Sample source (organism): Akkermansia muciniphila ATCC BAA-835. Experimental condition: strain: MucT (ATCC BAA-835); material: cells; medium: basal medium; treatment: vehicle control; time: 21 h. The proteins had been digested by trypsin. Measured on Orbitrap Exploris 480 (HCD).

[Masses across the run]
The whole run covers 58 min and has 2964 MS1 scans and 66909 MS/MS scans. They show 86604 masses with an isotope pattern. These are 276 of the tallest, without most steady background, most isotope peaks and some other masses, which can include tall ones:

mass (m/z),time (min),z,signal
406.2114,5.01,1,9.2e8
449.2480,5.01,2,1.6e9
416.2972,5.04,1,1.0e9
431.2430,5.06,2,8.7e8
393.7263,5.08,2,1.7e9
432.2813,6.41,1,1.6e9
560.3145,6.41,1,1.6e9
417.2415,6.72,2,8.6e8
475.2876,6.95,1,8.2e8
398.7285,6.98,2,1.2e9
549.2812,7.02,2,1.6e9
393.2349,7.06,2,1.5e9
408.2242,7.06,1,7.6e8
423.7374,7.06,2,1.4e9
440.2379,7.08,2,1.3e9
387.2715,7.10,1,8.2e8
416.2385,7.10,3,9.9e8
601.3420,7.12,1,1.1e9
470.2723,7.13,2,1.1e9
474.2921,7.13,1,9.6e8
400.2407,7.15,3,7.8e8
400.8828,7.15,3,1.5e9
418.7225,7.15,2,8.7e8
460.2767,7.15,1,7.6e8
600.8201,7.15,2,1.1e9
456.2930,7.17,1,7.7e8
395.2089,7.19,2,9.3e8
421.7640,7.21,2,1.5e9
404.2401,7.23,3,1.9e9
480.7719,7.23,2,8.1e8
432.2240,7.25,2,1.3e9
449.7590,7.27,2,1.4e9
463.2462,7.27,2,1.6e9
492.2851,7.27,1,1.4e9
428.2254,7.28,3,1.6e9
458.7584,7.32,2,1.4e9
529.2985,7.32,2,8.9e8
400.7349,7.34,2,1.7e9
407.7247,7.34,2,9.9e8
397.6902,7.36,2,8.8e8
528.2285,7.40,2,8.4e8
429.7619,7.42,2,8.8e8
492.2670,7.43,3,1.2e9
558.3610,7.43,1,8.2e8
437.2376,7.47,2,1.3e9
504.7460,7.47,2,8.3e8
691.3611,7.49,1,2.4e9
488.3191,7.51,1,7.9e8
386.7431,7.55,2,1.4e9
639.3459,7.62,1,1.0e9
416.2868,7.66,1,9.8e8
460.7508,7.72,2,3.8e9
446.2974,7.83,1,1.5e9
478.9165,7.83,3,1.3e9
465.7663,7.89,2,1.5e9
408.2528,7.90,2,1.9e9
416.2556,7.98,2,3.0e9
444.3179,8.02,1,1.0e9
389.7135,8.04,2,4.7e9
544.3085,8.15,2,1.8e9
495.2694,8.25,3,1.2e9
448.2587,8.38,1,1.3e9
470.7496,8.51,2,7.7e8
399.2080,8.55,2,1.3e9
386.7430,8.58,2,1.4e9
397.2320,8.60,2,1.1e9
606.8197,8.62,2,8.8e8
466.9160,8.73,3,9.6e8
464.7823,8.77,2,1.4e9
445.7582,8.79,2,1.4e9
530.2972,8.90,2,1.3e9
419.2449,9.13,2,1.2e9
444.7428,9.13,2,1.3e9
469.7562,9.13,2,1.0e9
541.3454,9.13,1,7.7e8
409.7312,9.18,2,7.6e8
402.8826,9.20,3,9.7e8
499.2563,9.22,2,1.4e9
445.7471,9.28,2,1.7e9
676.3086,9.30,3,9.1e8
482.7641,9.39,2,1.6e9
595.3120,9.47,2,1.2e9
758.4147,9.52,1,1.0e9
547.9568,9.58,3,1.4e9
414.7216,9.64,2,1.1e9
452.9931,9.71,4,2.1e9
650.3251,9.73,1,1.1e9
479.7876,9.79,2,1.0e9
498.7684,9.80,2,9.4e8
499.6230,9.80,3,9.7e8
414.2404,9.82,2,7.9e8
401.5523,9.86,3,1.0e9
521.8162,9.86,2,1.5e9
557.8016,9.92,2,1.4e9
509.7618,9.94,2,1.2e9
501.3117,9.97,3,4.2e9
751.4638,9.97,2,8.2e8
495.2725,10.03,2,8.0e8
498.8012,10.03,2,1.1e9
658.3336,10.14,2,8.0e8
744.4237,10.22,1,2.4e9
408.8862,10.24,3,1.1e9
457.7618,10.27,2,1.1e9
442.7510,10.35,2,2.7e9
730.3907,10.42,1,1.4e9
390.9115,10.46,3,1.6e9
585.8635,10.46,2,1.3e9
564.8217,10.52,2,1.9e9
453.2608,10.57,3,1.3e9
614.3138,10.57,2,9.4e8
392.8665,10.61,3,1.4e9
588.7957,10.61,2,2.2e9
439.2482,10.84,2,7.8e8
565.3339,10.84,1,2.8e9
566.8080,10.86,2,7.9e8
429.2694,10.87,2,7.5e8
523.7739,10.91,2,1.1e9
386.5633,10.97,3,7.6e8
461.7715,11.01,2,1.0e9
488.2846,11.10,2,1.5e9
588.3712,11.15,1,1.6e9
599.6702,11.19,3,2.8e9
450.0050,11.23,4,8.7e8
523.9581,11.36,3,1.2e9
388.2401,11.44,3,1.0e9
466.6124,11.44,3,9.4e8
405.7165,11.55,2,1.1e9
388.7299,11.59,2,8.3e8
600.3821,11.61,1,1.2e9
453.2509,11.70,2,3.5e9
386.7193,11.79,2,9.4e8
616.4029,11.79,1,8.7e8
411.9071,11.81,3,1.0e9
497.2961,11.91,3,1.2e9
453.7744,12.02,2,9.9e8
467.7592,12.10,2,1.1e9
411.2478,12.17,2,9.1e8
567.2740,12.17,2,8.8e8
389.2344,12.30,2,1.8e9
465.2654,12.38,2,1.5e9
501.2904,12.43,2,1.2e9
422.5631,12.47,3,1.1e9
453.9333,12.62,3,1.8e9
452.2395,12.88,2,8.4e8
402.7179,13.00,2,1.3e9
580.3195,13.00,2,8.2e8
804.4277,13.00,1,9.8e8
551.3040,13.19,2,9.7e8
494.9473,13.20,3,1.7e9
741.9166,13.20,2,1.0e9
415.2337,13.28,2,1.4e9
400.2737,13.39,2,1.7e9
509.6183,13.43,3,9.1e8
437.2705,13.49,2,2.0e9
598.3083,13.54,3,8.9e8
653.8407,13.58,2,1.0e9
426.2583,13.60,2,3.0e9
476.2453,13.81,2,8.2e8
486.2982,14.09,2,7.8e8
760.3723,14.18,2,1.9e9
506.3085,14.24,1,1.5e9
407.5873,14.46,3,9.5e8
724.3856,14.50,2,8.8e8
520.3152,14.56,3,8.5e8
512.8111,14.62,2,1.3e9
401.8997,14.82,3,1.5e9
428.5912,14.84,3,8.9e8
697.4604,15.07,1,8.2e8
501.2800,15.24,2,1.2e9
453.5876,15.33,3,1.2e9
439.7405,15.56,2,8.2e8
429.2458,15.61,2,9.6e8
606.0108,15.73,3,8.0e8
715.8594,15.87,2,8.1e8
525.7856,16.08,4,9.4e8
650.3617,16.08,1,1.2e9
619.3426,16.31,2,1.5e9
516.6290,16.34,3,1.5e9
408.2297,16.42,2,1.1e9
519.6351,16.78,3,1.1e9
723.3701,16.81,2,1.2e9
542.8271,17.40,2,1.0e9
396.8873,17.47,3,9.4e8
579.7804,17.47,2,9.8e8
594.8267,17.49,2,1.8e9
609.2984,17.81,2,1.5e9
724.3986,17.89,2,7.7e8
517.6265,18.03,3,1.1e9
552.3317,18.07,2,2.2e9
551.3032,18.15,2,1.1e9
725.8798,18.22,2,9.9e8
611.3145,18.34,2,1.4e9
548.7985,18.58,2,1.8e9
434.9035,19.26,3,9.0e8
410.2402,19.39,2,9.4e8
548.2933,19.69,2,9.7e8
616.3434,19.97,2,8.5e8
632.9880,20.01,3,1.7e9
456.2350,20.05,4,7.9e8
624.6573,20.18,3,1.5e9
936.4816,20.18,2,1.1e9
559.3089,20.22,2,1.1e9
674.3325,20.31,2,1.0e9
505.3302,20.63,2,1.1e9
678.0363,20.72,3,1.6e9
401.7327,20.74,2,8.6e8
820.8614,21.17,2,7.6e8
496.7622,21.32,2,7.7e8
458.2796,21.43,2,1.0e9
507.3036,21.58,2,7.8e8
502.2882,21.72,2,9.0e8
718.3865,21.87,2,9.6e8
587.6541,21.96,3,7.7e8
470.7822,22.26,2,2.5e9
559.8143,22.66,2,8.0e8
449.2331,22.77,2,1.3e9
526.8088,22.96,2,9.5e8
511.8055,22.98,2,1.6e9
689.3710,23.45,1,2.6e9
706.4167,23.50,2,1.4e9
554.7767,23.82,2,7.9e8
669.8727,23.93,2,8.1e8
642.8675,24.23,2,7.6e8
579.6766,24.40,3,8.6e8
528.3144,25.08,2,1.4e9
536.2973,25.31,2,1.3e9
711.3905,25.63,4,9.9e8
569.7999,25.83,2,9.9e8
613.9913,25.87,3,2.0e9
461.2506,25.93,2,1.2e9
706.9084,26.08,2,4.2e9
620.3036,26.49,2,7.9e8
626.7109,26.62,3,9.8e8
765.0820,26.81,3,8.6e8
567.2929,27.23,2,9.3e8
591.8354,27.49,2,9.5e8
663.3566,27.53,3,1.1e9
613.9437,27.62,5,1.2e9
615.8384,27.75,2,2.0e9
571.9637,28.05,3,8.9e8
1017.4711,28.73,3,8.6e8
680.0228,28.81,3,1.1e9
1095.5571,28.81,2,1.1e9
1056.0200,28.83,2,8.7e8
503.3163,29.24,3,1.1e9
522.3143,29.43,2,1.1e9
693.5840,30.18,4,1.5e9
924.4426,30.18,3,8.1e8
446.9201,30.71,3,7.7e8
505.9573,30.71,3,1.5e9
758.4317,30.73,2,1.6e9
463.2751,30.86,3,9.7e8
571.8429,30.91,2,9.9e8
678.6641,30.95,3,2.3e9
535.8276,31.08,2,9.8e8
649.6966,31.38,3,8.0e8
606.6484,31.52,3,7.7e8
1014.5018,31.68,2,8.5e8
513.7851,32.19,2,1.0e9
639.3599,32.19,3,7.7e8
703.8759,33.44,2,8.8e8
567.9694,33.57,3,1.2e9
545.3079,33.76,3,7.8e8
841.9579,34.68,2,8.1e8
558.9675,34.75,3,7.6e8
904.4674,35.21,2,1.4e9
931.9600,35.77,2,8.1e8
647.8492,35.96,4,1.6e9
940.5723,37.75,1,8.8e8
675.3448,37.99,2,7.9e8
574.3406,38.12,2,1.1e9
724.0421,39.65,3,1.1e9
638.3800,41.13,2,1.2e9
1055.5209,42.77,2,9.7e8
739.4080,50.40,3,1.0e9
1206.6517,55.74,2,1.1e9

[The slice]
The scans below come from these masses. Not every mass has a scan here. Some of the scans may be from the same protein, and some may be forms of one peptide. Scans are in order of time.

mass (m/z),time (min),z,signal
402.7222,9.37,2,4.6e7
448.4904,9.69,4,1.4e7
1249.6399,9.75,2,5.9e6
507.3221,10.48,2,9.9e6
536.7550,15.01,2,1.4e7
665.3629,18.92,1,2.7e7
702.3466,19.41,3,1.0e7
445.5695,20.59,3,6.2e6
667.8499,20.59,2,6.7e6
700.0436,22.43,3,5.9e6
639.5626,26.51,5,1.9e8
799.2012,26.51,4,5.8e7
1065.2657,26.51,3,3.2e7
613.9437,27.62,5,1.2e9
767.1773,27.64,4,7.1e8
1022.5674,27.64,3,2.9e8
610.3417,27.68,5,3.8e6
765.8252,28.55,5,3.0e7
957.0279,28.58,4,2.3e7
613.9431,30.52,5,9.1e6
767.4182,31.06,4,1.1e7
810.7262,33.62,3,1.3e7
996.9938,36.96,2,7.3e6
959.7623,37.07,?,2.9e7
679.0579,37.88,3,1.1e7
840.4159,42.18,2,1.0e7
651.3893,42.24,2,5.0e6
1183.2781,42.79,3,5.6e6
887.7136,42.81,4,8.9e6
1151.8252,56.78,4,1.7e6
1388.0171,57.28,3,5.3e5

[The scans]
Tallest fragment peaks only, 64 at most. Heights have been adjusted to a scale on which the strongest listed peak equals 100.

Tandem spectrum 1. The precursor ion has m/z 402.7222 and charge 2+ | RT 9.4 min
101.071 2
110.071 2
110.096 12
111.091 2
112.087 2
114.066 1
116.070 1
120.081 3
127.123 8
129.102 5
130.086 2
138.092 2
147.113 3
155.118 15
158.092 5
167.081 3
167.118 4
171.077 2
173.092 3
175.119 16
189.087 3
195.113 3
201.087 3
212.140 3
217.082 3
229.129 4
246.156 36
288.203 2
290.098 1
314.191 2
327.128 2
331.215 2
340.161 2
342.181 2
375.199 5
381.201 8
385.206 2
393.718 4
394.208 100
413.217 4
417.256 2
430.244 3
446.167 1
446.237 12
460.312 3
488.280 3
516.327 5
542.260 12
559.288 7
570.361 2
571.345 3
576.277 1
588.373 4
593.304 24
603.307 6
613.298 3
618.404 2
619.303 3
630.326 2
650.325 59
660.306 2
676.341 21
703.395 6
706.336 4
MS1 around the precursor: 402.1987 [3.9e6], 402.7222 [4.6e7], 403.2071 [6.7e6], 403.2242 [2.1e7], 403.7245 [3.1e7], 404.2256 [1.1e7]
Match: (+26.02)-KGFAEAR (confidence 0.90)
Source protein: Elongation factor Tu (tuf, B2UQY9)
Peak labels: 112.087 (R-NH3 immonium), 120.081 (F immonium), 127.123 (a1), 155.118 (b1), 158.092 (y1-NH3), 173.092 (internal-AE-CO), 175.119 (y1), 195.113 (b2-NH3), 201.087 (internal-AE), 212.140 (b2), 229.129 (y2-NH3), 246.156 (y2), 331.215 (a3), 342.181 (b3-NH3), 375.199 (y3), 393.718 (parent-H2O^2), 394.208 (parent-NH3^2), 413.217 (b4-NH3), 430.244 (b4), 446.237 (y4), 542.260 (b5-NH3), 559.288 (b5), 576.277 (y5-NH3), 593.304 (y5), 613.298 (b6-NH3), 630.326 (b6), 650.325 (y6)

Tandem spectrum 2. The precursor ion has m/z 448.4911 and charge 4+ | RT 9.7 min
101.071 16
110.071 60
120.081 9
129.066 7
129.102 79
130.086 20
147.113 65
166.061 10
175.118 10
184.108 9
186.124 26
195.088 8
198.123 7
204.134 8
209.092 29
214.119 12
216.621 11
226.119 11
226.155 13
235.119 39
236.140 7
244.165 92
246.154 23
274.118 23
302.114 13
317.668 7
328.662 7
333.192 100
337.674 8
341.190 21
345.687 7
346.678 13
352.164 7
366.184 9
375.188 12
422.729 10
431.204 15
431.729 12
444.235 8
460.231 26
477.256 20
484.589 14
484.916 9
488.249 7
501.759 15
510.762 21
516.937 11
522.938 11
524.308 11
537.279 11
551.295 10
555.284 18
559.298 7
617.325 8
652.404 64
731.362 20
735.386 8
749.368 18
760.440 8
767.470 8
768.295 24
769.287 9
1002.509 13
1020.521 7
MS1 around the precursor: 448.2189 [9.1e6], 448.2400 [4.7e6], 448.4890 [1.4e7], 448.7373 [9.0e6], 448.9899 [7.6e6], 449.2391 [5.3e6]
Match: unassigned

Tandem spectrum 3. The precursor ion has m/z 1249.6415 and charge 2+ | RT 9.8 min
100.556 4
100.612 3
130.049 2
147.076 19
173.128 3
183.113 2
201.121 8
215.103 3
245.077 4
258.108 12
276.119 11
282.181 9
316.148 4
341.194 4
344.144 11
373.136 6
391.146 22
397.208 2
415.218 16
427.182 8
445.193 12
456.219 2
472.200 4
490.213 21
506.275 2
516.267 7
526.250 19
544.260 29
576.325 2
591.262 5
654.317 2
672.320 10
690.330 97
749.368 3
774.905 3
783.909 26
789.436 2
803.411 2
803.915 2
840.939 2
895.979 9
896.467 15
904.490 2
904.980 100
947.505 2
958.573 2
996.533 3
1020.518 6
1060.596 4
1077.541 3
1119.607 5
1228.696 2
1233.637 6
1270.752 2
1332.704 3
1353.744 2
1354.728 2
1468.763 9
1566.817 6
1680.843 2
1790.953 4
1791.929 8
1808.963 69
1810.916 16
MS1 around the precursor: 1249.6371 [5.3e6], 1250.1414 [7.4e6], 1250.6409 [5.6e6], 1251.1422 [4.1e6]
Match: EQFQRNKPHVNVGTIGHVDHGK as its M+1 isotope (confidence 0.50); alternatively EQFQRN(+0.98)KPHVNVGTIGHVDHGK (confidence 0.25); alternatively EQFQ(+0.98)RNKPHVNVGTIGHVDHGK (confidence 0.10)
Source protein: Elongation factor Tu (tuf, B2UQY9)
Peak labels for the leading candidate: 215.103 (internal-VD), 258.108 (b2), 341.194 (y3), 456.219 (y4), 672.320 (b5-NH3), 749.368 (y7), 774.905 (y15-H2O^2), 783.909 (y15^2), 895.979 (y17-H2O^2), 896.467 (y17-NH3^2), 904.980 (y17^2), 1020.518 (y10), 1119.607 (y11), 1233.637 (y12), 1332.704 (y13), 1566.817 (y15), 1790.953 (y17-H2O), 1791.929 (y17-NH3), 1808.963 (y17)

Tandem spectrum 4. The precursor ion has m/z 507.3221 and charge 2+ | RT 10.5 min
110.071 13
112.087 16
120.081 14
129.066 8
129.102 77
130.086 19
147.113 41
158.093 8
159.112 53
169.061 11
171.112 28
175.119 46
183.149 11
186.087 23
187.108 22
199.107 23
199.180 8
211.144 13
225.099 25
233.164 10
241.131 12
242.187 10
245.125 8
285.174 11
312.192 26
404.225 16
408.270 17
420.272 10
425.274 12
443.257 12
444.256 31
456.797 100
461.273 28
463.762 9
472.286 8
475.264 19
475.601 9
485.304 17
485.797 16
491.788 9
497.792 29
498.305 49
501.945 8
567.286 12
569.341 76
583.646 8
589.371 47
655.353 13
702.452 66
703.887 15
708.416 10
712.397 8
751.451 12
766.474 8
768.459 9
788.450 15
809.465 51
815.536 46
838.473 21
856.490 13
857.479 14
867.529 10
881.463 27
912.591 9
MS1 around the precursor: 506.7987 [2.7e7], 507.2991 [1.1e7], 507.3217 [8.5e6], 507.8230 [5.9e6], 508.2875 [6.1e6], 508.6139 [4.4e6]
Match: TPIIKGSAVK (confidence 0.99)
Source protein: Elongation factor Tu (tuf, B2UQY9)
Peak labels: 129.102 (y1-H2O), 130.086 (y1-NH3), 147.113 (y1), 171.112 (a2), 199.107 (b2), 312.192 (b3), 408.270 (y8^2), 425.274 (b4), 443.257 (y5-H2O), 456.797 (y9^2), 461.273 (y5), 589.371 (y6), 702.452 (y7), 768.459 (b8), 815.536 (y8), 867.529 (b9), 912.591 (y9)

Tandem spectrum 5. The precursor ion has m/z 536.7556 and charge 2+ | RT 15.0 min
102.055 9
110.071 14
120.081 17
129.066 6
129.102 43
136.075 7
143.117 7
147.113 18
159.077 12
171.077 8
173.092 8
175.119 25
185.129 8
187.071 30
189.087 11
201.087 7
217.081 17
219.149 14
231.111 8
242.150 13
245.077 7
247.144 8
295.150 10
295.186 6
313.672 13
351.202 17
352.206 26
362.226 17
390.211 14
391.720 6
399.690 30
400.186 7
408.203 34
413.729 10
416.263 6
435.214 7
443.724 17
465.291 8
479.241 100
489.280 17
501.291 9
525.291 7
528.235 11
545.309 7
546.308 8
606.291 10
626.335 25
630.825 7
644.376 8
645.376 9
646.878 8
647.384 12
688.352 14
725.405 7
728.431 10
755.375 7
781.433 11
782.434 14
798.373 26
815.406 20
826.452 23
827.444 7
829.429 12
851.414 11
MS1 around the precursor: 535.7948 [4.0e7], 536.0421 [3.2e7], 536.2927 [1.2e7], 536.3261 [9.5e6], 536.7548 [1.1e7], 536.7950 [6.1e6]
Match: DAAPEERER (confidence 0.95)
Source protein: Elongation factor Tu (tuf, B2UQY9)
Peak labels: 102.055 (E immonium), 159.077 (a2), 175.119 (y1), 187.071 (b2), 399.690 (y6-NH3^2), 408.203 (y6^2), 435.214 (y7-NH3^2), 443.724 (y7^2), 479.241 (y8^2), 528.235 (parent-NH3^2), 798.373 (y6-NH3), 815.406 (y6)

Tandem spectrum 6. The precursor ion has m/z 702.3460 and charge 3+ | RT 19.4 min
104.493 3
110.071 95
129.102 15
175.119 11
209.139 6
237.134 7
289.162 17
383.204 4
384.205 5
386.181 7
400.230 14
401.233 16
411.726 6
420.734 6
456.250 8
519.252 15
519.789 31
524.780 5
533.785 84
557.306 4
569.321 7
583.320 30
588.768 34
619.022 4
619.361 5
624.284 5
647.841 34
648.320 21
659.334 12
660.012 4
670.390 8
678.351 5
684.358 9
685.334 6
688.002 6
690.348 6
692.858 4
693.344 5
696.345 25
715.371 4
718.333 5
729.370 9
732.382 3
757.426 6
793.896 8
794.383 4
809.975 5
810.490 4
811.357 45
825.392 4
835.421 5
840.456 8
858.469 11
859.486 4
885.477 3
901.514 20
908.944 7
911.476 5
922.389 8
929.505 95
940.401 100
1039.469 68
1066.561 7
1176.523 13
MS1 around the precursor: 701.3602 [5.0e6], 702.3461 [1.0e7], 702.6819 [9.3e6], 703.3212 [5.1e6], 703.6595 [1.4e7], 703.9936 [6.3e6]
Match: ERGITISTAHVEYETENR (confidence 0.99)
Source protein: Elongation factor Tu (tuf, B2UQY9)
Peak labels: 110.071 (H immonium), 175.119 (y1), 209.139 (internal-HV-CO), 237.134 (internal-HV), 289.162 (y2), 420.734 (b8-H2O^2), 519.252 (y4), 524.780 (b10-H2O^2), 533.785 (b10^2), 557.306 (b5), 583.320 (b11^2), 588.768 (y9^2), 624.284 (y10^2), 647.841 (b12^2), 659.334 (y17^3), 670.390 (b6), 696.345 (parent-H2O^3), 718.333 (y12^2), 729.370 (b13^2), 757.426 (b7), 793.896 (b14^2), 811.357 (y6), 825.392 (y14^2), 835.421 (b15-H2O^2), 840.456 (b8-H2O), 858.469 (b8), 901.514 (a9), 908.944 (b16^2), 922.389 (y7-H2O), 929.505 (b9), 940.401 (y7), 1039.469 (y8), 1066.561 (b10), 1176.523 (y9)

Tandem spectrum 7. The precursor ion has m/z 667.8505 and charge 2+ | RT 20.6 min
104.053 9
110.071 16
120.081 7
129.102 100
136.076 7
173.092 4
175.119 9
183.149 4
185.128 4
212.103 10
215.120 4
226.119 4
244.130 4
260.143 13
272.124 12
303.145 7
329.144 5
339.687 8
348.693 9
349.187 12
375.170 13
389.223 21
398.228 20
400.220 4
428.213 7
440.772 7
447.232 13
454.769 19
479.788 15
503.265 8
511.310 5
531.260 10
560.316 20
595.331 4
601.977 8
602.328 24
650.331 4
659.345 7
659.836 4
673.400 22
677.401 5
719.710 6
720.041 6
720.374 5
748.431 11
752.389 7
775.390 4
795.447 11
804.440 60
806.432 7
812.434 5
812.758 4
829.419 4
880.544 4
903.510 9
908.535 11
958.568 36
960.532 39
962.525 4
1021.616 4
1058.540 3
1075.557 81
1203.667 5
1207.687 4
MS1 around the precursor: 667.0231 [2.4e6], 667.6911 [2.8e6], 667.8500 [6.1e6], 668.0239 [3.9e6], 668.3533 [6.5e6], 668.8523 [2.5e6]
Match: MKDGVMIINTGR (confidence 0.99)
Source protein: 2,3-bisphosphoglycerate-dependent phosphoglycerate mutase (gpmA, B2UQ72)
Peak labels: 104.053 (M immonium), 175.119 (y1), 244.130 (internal-KD), 260.143 (b2), 272.124 (internal-DGV), 375.170 (b3), 400.220 (internal-KDGV), 447.232 (y4), 503.265 (a5), 531.260 (b5), 560.316 (y5), 602.328 (y11^2), 673.400 (y6), 775.390 (b7), 804.440 (y7), 903.510 (y8), 960.532 (y9), 1058.540 (y10-NH3), 1075.557 (y10)

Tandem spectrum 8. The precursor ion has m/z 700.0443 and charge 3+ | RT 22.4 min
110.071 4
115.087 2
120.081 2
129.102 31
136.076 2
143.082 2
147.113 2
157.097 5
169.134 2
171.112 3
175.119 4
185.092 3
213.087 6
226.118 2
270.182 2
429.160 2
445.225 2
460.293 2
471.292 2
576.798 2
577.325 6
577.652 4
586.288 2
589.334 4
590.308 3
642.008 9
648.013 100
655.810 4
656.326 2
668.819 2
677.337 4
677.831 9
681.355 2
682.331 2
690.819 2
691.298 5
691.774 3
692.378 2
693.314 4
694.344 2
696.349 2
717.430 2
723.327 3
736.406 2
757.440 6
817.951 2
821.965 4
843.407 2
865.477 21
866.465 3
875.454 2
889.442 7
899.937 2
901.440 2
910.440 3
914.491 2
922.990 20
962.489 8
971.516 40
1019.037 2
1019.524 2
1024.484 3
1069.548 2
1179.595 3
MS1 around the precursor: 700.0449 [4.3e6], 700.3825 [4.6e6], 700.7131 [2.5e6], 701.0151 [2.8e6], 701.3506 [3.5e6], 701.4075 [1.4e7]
Match: GVPDSELPRTESLKETIAR (confidence 0.99)
Source protein: 2,3-bisphosphoglycerate-dependent phosphoglycerate mutase (gpmA, B2UQ72)
Peak labels: 129.102 (a2), 157.097 (b2), 175.119 (y1), 429.160 (internal-PDSE), 460.293 (y4), 589.334 (y5), 648.013 (y17^3), 692.378 (y12-NH3^2), 717.430 (y6), 757.440 (y13^2), 821.965 (y14^2), 865.477 (y15^2), 914.491 (y16-NH3^2), 922.990 (y16^2), 962.489 (b18^2), 971.516 (y17^2)

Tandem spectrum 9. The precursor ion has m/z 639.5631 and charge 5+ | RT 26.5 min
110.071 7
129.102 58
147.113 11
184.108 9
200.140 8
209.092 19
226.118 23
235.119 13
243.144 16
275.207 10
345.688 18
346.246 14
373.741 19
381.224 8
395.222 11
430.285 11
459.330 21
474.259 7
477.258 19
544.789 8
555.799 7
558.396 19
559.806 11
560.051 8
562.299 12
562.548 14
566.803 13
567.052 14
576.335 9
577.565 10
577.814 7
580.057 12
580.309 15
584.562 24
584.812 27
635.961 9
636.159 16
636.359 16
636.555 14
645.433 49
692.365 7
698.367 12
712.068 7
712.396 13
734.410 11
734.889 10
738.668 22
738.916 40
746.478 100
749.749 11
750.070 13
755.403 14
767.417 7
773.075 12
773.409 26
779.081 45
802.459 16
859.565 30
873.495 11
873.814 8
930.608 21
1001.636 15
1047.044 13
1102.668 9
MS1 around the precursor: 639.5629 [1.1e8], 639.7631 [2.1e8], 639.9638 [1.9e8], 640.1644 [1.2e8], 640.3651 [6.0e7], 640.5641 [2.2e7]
Match: NKPHVNVGTIGHVDHGKTSLTAAITSVLAKK (confidence 0.99)
Source protein: Elongation factor Tu (tuf, B2UQY9)
Peak labels: 110.071 (H immonium), 129.102 (y1-H2O), 147.113 (y1), 200.140 (internal-AK), 226.118 (b2-NH3), 235.119 (internal-PH), 243.144 (b2), 275.207 (y2), 345.688 (b6^2), 346.246 (y3), 373.741 (y7^2), 395.222 (b7^2), 430.285 (y8^2), 459.330 (y4), 474.259 (b9^2), 477.258 (b4), 558.396 (y5), 576.335 (b5), 635.961 (parent-H2O^5), 636.159 (parent-NH3^5), 636.359 (parent-NH3^5 iso1), 636.555 (parent-NH3^5 iso2), 645.433 (y6), 712.068 (y21^3), 712.396 (y21^3 iso1), 734.889 (b14^2), 746.478 (y7), 755.403 (b22^3), 779.081 (b23^3), 802.459 (y24^3), 859.565 (y8), 873.495 (y26^3), 930.608 (y9), 1001.636 (y10), 1102.668 (y11)

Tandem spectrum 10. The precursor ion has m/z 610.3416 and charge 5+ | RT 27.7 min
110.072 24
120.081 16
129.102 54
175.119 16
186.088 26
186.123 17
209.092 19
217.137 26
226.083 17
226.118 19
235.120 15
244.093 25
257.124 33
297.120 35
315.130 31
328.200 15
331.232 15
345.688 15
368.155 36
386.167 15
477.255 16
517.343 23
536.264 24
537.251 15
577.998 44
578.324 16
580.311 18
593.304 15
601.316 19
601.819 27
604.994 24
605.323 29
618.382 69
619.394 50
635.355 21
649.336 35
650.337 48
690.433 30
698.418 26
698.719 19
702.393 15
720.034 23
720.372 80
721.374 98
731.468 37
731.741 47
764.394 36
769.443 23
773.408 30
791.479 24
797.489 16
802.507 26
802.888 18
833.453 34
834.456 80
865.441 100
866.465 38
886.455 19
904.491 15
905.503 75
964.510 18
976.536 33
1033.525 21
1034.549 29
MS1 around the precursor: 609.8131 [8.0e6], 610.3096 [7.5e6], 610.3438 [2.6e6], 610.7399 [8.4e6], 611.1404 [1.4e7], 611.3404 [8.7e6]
Match: NKPHVNVGTIGHVDHGKT(-18.01)SLTAAITSVLAK (confidence 0.10); alternatively NKPHVNVGTIGHVDHGKTSLT(-18.01)AAITSVLAK (confidence 0.10); alternatively NKPHVNVGT(-18.01)IGHVDHGKTSLTAAITSVLAK (confidence 0.10); alternatively NKPHVNVGTIGHVDHGKTS(-18.01)LTAAITSVLAK (confidence 0.05); alternatively other (confidence 0.65)
Source protein: Elongation factor Tu (tuf, B2UQY9), if the peptide is right
Peak labels for the leading candidate: 110.072 (H immonium), 129.102 (y1-H2O), 226.118 (b2-NH3), 331.232 (y3), 345.688 (b6^2), 477.255 (b4), 517.343 (y5), 618.382 (y6), 731.468 (y7), 802.507 (y8)

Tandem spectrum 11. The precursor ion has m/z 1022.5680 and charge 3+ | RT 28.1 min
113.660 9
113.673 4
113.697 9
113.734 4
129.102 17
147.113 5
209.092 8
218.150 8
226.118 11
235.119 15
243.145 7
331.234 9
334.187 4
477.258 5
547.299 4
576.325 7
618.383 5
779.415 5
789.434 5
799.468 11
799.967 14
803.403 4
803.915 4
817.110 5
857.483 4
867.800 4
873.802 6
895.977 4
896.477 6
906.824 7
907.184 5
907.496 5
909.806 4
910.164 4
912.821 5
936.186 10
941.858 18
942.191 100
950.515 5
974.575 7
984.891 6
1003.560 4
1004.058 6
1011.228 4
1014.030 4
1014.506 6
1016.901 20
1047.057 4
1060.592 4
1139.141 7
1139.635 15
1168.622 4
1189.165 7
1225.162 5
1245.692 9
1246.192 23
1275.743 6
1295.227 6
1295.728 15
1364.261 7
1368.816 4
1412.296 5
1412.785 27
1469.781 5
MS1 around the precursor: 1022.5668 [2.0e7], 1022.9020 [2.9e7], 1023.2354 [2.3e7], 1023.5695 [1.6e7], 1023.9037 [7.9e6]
Against scan 9, the neutral mass is about 128.10 Da lighter. The peaks in common include scan 9's b2, b4, b5 and y1. Moved by the same mass: scan 9's y3 to 218.150 (y2 here), y4 to 331.234 (y3 here), y7 to 618.383 (y6 here), y11 to 974.575 (y10 here).
Match: NKPHVNVGTIGHVDHGKTSLTAAITSVLAK (confidence 0.90)
Source protein: Elongation factor Tu (tuf, B2UQY9)
Peak labels: 129.102 (y1-H2O), 147.113 (y1), 218.150 (y2), 226.118 (b2-NH3), 243.145 (b2), 331.234 (y3), 334.187 (internal-PHV), 477.258 (b4), 547.299 (internal-PHVNV), 576.325 (b5), 618.383 (y6), 789.434 (b7), 799.468 (y16^2), 799.967 (y16^2 iso1), 803.403 (b15^2), 895.977 (b17^2), 896.477 (b17^2 iso1), 941.858 (y28^3), 974.575 (y10), 1003.560 (y20^2), 1004.058 (y20^2 iso1), 1016.901 (parent-NH3^3), 1060.592 (b10), 1139.141 (y23^2), 1139.635 (y23^2 iso1), 1245.692 (y25^2), 1246.192 (y25^2 iso1), 1275.743 (y13), 1295.227 (y26^2), 1295.728 (y26^2 iso1), 1412.296 (y28^2)

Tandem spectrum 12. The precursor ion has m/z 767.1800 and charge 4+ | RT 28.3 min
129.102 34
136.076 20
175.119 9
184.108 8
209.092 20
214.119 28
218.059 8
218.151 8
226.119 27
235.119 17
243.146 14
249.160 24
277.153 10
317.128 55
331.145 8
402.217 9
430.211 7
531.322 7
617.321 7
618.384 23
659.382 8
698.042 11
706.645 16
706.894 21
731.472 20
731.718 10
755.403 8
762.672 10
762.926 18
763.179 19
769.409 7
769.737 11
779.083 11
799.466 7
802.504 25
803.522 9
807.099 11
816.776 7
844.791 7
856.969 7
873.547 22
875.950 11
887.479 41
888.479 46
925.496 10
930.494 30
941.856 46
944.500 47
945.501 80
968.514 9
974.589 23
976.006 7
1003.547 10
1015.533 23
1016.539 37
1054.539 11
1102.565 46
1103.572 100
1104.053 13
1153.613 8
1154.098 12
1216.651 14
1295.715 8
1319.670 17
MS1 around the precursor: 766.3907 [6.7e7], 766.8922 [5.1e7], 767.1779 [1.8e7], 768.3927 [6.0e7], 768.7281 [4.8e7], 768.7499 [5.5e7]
Same neutral mass as scan 11, at another charge and at about the same time. Recurring here: that scan's b2, y2, y6, y10, y16^2 and y28^3.
Match: NKPHVNVGTIGHVDHGKTSLTAAITSVLAK (confidence 0.90)
Source protein: Elongation factor Tu (tuf, B2UQY9)
Peak labels: 129.102 (y1-H2O), 218.151 (y2), 226.119 (b2-NH3), 243.146 (b2), 618.384 (y6), 698.042 (b20^3), 706.645 (y28^4), 706.894 (y28^4 iso1), 731.472 (y7), 731.718 (b21^3), 755.403 (b22^3), 762.672 (parent-H2O^4), 762.926 (parent-NH3^4), 763.179 (parent-NH3^4 iso1), 779.083 (b23^3), 799.466 (y16^2), 802.504 (y8), 816.776 (b24^3), 873.547 (y9), 941.856 (y28^3), 974.589 (y10)
Probably mixed in: VNCISAGPMQTLAAR (2+), giving 175.119 (y1), 214.119 (b2), 317.128 (b3), 430.211 (b4), 659.382 (y6), 887.479 (y8), 944.500 (y9), 1015.533 (y10), 1102.565 (y11)

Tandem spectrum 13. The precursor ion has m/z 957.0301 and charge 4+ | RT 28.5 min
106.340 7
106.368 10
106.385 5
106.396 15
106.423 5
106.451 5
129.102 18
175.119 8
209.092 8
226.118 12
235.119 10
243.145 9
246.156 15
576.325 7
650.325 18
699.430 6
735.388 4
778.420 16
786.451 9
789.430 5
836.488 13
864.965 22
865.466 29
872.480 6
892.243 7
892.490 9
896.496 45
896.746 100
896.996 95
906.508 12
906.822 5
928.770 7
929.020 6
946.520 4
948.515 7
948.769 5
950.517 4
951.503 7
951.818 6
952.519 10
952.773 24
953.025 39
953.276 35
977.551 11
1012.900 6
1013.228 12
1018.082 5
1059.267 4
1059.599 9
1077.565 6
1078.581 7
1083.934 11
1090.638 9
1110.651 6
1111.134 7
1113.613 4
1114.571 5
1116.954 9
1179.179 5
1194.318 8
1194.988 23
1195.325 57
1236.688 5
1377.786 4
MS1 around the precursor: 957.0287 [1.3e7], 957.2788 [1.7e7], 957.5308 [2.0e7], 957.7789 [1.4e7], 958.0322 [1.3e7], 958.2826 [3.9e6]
Relative to scan 9, this peptide measures about 631.31 Da heavier. Recurring here: scan 9's b2 and b5. Moved by the same mass: scan 9's y1 to 778.420 (y7 here), y2 to 906.508 (y8 here), y3 to 977.551 (y9 here), y4 to 1090.638 (y10 here), y7 to 1377.786 (y13 here).
Match: NKPHVNVGTIGHVDHGKTSLTAAITSVLAKKGFAEAR (confidence 0.90)
Source protein: Elongation factor Tu (tuf, B2UQY9)
Peak labels: 175.119 (y1), 226.118 (b2-NH3), 243.145 (b2), 246.156 (y2), 576.325 (b5), 650.325 (y6), 778.420 (y7), 786.451 (y23^3), 789.430 (b7), 896.496 (y35^4), 896.746 (y35^4 iso1), 896.996 (y35^4 iso2), 906.508 (y8), 952.519 (parent-H2O^4), 952.773 (parent-NH3^4), 953.025 (parent-NH3^4 iso1), 953.276 (parent-NH3^4 iso2), 977.551 (y9), 1012.900 (y30^3), 1013.228 (y30^3 iso1), 1018.082 (y20^2), 1059.267 (b31^3), 1059.599 (b31^3 iso1), 1083.934 (y32^3), 1090.638 (y10), 1110.651 (y22^2), 1116.954 (y33^3), 1179.179 (y23^2), 1194.988 (y35^3), 1195.325 (y35^3 iso1), 1236.688 (y24^2), 1377.786 (y13)

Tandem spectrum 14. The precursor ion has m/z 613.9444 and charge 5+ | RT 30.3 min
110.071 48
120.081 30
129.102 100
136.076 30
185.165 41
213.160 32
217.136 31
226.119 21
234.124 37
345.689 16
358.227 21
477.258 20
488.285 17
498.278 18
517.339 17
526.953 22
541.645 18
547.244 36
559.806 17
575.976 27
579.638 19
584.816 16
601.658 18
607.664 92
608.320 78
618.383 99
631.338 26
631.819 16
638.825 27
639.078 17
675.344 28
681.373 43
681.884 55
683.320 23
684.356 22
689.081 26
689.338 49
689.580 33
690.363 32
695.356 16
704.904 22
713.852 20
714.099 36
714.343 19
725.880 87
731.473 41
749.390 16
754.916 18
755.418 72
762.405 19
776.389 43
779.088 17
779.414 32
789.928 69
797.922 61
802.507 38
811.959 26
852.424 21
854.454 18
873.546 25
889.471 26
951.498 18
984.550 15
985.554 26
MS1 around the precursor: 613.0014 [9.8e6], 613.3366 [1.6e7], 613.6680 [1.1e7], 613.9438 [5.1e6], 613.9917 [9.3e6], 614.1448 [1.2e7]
Same neutral mass as scan 12, at another charge, but 2 min later. Shared peaks include that scan's b23^3, y6, y7, y8 and y9.
Match: NKPHVNVGTIGHVDHGKTSLTAAITSVLAK (confidence 0.90)
Source protein: Elongation factor Tu (tuf, B2UQY9)
Peak labels: 110.071 (H immonium), 129.102 (y1-H2O), 226.119 (b2-NH3), 345.689 (b6^2), 477.258 (b4), 517.339 (y5), 618.383 (y6), 631.338 (b18^3), 690.363 (b6), 725.880 (b14-H2O^2), 731.473 (y7), 779.088 (b23^3), 802.507 (y8), 873.546 (y9), 984.550 (y29^3)

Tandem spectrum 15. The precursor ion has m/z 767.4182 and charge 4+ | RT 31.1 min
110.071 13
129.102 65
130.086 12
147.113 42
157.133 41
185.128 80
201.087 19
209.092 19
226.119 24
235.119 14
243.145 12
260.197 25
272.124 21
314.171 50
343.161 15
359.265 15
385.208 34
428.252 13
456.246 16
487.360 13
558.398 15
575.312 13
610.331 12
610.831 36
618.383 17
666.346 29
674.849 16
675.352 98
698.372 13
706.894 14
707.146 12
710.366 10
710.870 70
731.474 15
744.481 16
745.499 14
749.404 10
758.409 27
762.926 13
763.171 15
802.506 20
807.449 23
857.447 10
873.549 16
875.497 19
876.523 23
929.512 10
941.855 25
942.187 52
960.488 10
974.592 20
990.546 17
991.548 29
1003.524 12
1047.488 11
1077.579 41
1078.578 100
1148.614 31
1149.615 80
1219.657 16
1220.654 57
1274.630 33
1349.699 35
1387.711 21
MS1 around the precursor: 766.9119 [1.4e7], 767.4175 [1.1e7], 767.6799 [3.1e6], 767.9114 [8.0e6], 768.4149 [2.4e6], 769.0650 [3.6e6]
Match: NKPHVN(+0.98)VGTIGHVDHGKTSLTAAITSVLAK (confidence 0.25); alternatively NKPHVNVGTIGHVDHGKTSLTAAITSVLAK as its M+1 isotope (confidence 0.15); alternatively other (confidence 0.60)
Source protein: Elongation factor Tu (tuf, B2UQY9), if the peptide is right
Peak labels for the leading candidate: 110.071 (H immonium), 129.102 (y1-H2O), 130.086 (y1-NH3), 147.113 (y1), 226.119 (b2-NH3), 243.145 (b2), 618.383 (y6), 698.372 (b20^3), 706.894 (y28^4), 707.146 (y28^4 iso1), 731.474 (y7), 762.926 (parent-H2O^4), 763.171 (parent-NH3^4), 802.506 (y8), 873.549 (y9), 942.187 (y28^3), 974.592 (y10)

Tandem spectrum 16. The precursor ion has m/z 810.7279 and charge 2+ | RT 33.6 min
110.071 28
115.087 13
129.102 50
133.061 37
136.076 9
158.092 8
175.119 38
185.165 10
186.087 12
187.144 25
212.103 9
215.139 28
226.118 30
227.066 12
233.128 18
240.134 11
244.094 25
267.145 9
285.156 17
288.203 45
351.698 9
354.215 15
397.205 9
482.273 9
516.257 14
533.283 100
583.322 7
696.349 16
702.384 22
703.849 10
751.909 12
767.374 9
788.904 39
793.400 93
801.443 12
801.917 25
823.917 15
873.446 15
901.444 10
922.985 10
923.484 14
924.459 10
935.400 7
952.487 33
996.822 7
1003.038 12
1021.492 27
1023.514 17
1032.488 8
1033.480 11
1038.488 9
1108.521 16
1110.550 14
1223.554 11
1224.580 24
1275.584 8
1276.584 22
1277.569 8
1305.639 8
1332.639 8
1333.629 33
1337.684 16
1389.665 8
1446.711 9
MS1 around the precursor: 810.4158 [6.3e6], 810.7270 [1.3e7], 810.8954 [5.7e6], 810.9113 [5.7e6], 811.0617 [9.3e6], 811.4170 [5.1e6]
Match: none found

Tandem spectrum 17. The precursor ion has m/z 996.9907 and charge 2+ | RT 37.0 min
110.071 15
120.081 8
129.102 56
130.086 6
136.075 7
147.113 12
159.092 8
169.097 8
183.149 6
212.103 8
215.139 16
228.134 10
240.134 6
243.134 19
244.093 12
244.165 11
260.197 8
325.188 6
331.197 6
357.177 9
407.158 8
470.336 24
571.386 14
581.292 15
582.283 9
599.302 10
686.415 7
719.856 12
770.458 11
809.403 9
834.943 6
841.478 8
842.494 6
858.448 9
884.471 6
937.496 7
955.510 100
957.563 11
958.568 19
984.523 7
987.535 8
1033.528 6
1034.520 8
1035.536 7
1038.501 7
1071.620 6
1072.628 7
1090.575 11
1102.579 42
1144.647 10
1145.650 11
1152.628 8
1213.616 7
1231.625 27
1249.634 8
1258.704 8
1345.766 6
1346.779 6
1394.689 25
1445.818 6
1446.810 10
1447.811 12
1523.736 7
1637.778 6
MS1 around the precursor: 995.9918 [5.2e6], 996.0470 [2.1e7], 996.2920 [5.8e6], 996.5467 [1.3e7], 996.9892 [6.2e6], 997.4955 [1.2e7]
Match: ELLNEYEFPGDDTPIIK (confidence 0.99)
Source protein: Elongation factor Tu (tuf, B2UQY9)
Peak labels: 120.081 (F immonium), 129.102 (y1-H2O), 130.086 (y1-NH3), 136.075 (Y immonium), 147.113 (y1), 215.139 (a2), 228.134 (internal-LN), 243.134 (b2), 244.093 (internal-NE), 260.197 (y2), 357.177 (internal-LNE), 407.158 (internal-NEY), 470.336 (y4), 571.386 (y5), 581.292 (b5-H2O), 582.283 (b5-NH3), 599.302 (b5), 686.415 (y6), 858.448 (y8), 937.496 (y9-H2O), 955.510 (y9), 1102.579 (y10), 1213.616 (y11-H2O), 1231.625 (y11), 1394.689 (y12), 1523.736 (y13), 1637.778 (y14)

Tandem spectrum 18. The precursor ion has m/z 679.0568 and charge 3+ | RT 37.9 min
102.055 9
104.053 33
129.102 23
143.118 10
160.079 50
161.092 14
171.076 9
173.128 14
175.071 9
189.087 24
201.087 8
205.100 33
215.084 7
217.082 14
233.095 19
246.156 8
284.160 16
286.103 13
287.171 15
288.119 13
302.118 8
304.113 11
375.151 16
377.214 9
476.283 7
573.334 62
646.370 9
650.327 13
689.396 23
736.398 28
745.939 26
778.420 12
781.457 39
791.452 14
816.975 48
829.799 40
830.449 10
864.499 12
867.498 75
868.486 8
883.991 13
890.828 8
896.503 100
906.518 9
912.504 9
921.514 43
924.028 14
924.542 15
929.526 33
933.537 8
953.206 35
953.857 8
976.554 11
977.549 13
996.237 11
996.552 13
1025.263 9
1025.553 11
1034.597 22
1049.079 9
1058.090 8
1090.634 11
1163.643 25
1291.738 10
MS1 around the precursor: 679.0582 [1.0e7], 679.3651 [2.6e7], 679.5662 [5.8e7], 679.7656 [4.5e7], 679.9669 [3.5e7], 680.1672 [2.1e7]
Relative to scan 13, this peptide measures about 1789.94 Da lighter. Recurring here: that scan's y2, y6, y7, y8, y9 and y10.
Match: TSLTAAITSVLAKKGFAEAR (confidence 0.99)
Source protein: Elongation factor Tu (tuf, B2UQY9)
Peak labels: 102.055 (E immonium), 161.092 (a2), 171.076 (b2-H2O), 189.087 (b2), 246.156 (y2), 284.160 (b3-H2O), 650.327 (y6), 689.396 (y13^2), 745.939 (y14^2), 778.420 (y7), 781.457 (y15^2), 816.975 (y16^2), 867.498 (y17^2), 906.518 (y8), 977.549 (y9), 1090.634 (y10)
Probably mixed in: MTSSEAVSIDLNRPMKEVLKELGKYPVTTR (5+), giving 233.095 (b2), 377.214 (y3), 476.283 (y4), 573.334 (y5), 736.398 (y6), 864.499 (y7), 921.514 (y8), 1034.597 (y9), 1163.643 (y10), 1291.738 (y11)

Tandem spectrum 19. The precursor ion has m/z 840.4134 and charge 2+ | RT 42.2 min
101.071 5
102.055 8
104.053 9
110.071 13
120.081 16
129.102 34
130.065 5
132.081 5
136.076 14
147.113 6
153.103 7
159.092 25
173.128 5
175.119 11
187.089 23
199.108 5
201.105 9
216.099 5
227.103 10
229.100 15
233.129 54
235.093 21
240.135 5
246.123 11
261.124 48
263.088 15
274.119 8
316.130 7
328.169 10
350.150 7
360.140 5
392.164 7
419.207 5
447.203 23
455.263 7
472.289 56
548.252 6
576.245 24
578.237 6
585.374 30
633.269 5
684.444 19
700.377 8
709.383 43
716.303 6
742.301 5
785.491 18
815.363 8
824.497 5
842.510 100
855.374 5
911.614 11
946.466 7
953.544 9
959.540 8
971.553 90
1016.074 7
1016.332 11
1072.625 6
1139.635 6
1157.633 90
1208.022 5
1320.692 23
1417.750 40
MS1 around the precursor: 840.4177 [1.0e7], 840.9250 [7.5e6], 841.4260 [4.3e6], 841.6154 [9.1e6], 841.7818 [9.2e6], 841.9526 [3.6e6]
Match: MMPYWEGTVLPSLR (confidence 0.90)
Source protein: 2,3-bisphosphoglycerate-dependent phosphoglycerate mutase (gpmA, B2UQ72)
Peak labels: 102.055 (E immonium), 104.053 (M immonium), 136.076 (Y immonium), 159.092 (W immonium), 175.119 (y1), 201.105 (internal-MP-CO), 229.100 (internal-MP), 233.129 (internal-PY-CO), 235.093 (a2), 261.124 (internal-PY), 263.088 (b2), 316.130 (internal-WE), 350.150 (internal-YW), 360.140 (b3), 392.164 (internal-MPY), 447.203 (internal-PYW), 455.263 (y4-NH3), 472.289 (y4), 576.245 (internal-PYWE), 585.374 (y5), 633.269 (internal-PYWEG), 684.444 (y6), 700.377 (y12-H2O^2), 709.383 (y12^2), 785.491 (y7), 824.497 (y8-H2O), 842.510 (y8), 953.544 (y9-H2O), 971.553 (y9), 1139.635 (y10-H2O), 1157.633 (y10), 1320.692 (y11), 1417.750 (y12)

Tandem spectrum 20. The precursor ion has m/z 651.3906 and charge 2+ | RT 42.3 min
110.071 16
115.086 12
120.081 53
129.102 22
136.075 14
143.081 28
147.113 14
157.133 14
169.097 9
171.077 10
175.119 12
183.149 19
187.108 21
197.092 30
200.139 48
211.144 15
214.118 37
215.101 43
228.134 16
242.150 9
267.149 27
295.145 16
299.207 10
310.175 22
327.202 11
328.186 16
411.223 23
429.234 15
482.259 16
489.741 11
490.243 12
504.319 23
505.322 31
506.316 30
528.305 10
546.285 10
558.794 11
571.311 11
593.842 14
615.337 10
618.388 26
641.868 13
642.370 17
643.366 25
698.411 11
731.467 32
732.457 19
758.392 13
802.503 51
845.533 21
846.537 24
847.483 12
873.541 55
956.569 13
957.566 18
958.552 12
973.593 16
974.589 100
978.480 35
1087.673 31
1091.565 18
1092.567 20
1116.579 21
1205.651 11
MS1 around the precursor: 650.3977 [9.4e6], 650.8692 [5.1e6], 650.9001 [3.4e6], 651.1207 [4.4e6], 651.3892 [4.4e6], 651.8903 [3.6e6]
Against scan 11, this peptide measures about 1763.92 Da lighter. The peaks in common include that scan's y1, y6 and y10.
Match: (+26.02)-TSLTAAITSVLAK (confidence 0.85); alternatively other (confidence 0.15)
Source protein: Elongation factor Tu (tuf, B2UQY9)
Peak labels: 115.086 (internal-AA-CO), 129.102 (y1-H2O), 143.081 (internal-AA), 147.113 (y1), 187.108 (a2), 197.092 (b2-H2O), 200.139 (y2-H2O), 215.101 (b2), 310.175 (b3-H2O), 328.186 (b3), 411.223 (b4-H2O), 429.234 (b4), 482.259 (b5-H2O), 571.311 (b6), 618.388 (y6), 731.467 (y7), 802.503 (y8), 873.541 (y9), 956.569 (y10-H2O), 957.566 (y10-NH3), 974.589 (y10), 1087.673 (y11)

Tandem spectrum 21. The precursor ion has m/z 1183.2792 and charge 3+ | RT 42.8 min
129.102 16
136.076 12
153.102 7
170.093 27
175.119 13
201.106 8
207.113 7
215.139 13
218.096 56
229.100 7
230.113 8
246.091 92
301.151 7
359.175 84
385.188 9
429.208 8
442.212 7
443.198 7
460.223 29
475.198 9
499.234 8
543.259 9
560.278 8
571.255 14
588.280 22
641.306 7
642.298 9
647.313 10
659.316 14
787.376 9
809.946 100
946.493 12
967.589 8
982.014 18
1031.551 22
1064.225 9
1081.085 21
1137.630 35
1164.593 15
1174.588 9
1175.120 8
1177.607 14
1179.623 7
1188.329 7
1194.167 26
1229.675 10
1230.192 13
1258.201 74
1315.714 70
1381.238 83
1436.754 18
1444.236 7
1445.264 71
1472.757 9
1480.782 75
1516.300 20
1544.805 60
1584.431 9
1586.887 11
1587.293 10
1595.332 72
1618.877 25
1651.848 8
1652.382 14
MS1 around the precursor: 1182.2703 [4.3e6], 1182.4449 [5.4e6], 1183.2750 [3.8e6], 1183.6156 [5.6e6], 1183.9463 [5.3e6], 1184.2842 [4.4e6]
Match: NMITGAAQMDGAILVVAASDGPMPQTREHILLAR (confidence 0.99)
Source protein: Elongation factor Tu (tuf, B2UQY9)
Peak labels: 175.119 (y1), 201.106 (internal-PM-CO), 215.139 (internal-IT), 218.096 (a2), 229.100 (internal-PM), 230.113 (internal-QT), 246.091 (b2), 301.151 (internal-TGAA), 359.175 (b3), 442.212 (b4-H2O), 443.198 (b4-NH3), 460.223 (b4), 499.234 (b5-H2O), 571.255 (b6-NH3), 588.280 (b6), 641.306 (b7-H2O), 642.298 (b7-NH3), 659.316 (b7), 787.376 (b8), 809.946 (y14^2), 946.493 (y17^2), 982.014 (y18^2), 1031.551 (y19^2), 1081.085 (y20^2), 1137.630 (y21^2), 1177.607 (parent-NH3^3), 1194.167 (y22^2), 1229.675 (y23^2), 1258.201 (y24^2), 1315.714 (y25^2), 1381.238 (y26^2), 1436.754 (y27-NH3^2), 1445.264 (y27^2), 1480.782 (y28^2), 1516.300 (y29^2), 1544.805 (y30^2), 1595.332 (y31^2), 1618.877 (y14), 1651.848 (b32^2)

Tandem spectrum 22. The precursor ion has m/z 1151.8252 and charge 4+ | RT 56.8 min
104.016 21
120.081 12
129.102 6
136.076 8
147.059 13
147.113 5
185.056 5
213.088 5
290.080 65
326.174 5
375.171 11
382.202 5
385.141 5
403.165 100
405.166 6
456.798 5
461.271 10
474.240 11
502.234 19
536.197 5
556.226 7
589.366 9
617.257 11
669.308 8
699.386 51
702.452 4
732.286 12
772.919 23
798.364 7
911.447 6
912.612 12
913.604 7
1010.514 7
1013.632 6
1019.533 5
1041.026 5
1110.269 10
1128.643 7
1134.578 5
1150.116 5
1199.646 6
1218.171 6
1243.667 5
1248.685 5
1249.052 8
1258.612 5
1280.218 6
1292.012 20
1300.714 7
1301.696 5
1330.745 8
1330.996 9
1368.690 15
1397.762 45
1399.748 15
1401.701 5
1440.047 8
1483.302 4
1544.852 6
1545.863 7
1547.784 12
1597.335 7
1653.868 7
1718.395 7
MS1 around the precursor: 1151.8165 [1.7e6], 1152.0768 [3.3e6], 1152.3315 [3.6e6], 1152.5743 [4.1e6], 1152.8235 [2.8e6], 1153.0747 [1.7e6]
Match: C(+71.04)DLVDDPDLLELVEMEIRELLNEYEFPGDDTPIIKGSAVK (confidence 0.40); alternatively other (confidence 0.60)
Source protein: Elongation factor Tu (tuf, B2UQY9), if the peptide is right
Peak labels: 120.081 (F immonium), 129.102 (y1-H2O), 136.076 (Y immonium), 147.059 (a1), 147.113 (y1), 213.088 (internal-DP), 290.080 (b2), 375.171 (a3), 403.165 (b3), 456.798 (y9^2), 461.271 (y5), 474.240 (a4), 502.234 (b4), 536.197 (internal-NEYE), 589.366 (y6), 617.257 (b5), 699.386 (y14^2), 702.452 (y7), 732.286 (b6), 772.919 (y15^2), 1013.632 (y10), 1300.714 (y13), 1397.762 (y14)

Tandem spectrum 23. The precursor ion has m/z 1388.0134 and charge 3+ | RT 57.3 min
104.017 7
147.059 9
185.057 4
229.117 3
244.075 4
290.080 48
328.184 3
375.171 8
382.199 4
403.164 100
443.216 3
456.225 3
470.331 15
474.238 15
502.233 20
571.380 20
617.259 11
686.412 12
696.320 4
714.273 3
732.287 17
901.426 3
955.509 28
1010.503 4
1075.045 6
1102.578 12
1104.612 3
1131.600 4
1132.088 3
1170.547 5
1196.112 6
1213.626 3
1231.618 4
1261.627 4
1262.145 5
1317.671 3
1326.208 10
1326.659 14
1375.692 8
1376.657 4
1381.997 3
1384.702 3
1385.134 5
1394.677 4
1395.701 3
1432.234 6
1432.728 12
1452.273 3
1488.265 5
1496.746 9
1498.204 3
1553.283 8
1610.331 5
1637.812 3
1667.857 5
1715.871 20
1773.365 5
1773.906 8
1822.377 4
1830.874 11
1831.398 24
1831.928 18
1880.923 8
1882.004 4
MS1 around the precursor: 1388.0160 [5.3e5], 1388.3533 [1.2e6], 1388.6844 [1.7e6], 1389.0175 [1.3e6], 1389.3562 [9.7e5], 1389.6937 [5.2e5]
Relative to scan 17, this peptide measures about 2169.05 Da heavier. The peaks in common include that scan's y4, y5, y6, y9, y10, y11 and y12.
Match: C(+71.04)DLVDDPDLLELVEMEIRELLNEYEFPGDDTPIIK (confidence 0.70); alternatively other (confidence 0.30)
Source protein: Elongation factor Tu (tuf, B2UQY9), if the peptide is right
Peak labels: 147.059 (a1), 229.117 (internal-DL), 290.080 (b2), 328.184 (internal-DLV), 375.171 (a3), 403.164 (b3), 443.216 (internal-DLVD), 470.331 (y4), 474.238 (a4), 502.233 (b4), 571.380 (y5), 617.259 (b5), 686.412 (y6), 714.273 (b6-H2O), 732.287 (b6), 955.509 (y9), 1075.045 (y18^2), 1102.578 (y10), 1131.600 (y19^2), 1170.547 (b10), 1196.112 (y20^2), 1231.618 (y11), 1261.627 (y21^2), 1375.692 (y23^2), 1376.657 (y12-H2O), 1381.997 (parent-H2O^3), 1394.677 (y12), 1432.234 (y24^2), 1432.728 (y24^2 iso1), 1496.746 (y25^2), 1553.283 (y26^2), 1715.871 (y29^2), 1773.365 (y30^2), 1822.377 (y31-NH3^2)

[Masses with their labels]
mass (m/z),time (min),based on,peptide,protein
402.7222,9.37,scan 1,(+26.02)-KGFAEAR,tuf
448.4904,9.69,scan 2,unknown,-
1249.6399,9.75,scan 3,EQFQRNKPHVNVGTIGHVDHGK as its M+1 isotope (uncertain),tuf
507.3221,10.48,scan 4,TPIIKGSAVK,tuf
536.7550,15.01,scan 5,DAAPEERER,tuf
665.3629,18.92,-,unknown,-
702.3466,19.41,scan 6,ERGITISTAHVEYETENR,tuf
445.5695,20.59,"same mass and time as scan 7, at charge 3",MKDGVMIINTGR,gpmA
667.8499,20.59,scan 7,MKDGVMIINTGR,gpmA
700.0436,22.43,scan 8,GVPDSELPRTESLKETIAR,gpmA
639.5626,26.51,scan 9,NKPHVNVGTIGHVDHGKTSLTAAITSVLAKK,tuf
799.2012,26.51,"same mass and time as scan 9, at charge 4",NKPHVNVGTIGHVDHGKTSLTAAITSVLAKK,tuf
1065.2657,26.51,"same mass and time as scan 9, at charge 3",NKPHVNVGTIGHVDHGKTSLTAAITSVLAKK,tuf
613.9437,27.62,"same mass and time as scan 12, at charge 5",NKPHVNVGTIGHVDHGKTSLTAAITSVLAK,tuf
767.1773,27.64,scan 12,NKPHVNVGTIGHVDHGKTSLTAAITSVLAK,tuf
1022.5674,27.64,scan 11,NKPHVNVGTIGHVDHGKTSLTAAITSVLAK,tuf
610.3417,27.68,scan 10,NKPHVNVGTIGHVDHGKT(-18.01)SLTAAITSVLAK (only a guess),"tuf, if the peptide is right"
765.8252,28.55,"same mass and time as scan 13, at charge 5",NKPHVNVGTIGHVDHGKTSLTAAITSVLAKKGFAEAR,tuf
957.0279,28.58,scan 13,NKPHVNVGTIGHVDHGKTSLTAAITSVLAKKGFAEAR,tuf
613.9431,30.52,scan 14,NKPHVNVGTIGHVDHGKTSLTAAITSVLAK,tuf
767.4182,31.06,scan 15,NKPHVN(+0.98)VGTIGHVDHGKTSLTAAITSVLAK (only a guess),"tuf, if the peptide is right"
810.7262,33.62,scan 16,unknown,-
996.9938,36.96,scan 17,ELLNEYEFPGDDTPIIK,tuf
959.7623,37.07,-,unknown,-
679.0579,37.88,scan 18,TSLTAAITSVLAKKGFAEAR,tuf
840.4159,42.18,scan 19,MMPYWEGTVLPSLR,gpmA
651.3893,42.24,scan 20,(+26.02)-TSLTAAITSVLAK,tuf
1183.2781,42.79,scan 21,NMITGAAQMDGAILVVAASDGPMPQTREHILLAR,tuf
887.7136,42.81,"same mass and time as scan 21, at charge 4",NMITGAAQMDGAILVVAASDGPMPQTREHILLAR,tuf
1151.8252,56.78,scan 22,C(+71.04)DLVDDPDLLELVEMEIRELLNEYEFPGDDTPIIKGSAVK (only a guess),"tuf, if the peptide is right"
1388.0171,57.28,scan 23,C(+71.04)DLVDDPDLLELVEMEIRELLNEYEFPGDDTPIIK (uncertain),"tuf, if the peptide is right"

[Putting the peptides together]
- Scans 1, 3, 4, 5, 6, 9, 11, 12, 13, 14, 17, 18, 20 and 21: 12 peptides of Elongation factor Tu (tuf, B2UQY9). These scans cover residues 4-45, 51-75, 91-124 and 156-177 of its 394 residues. Scans 10, 15, 22 and 23 may belong here too.
- Scans 7, 8 and 19: 3 peptides of 2,3-bisphosphoglycerate-dependent phosphoglycerate mutase (gpmA, B2UQ72). These scans cover residues 140-172 and 491-502 of its 601 residues.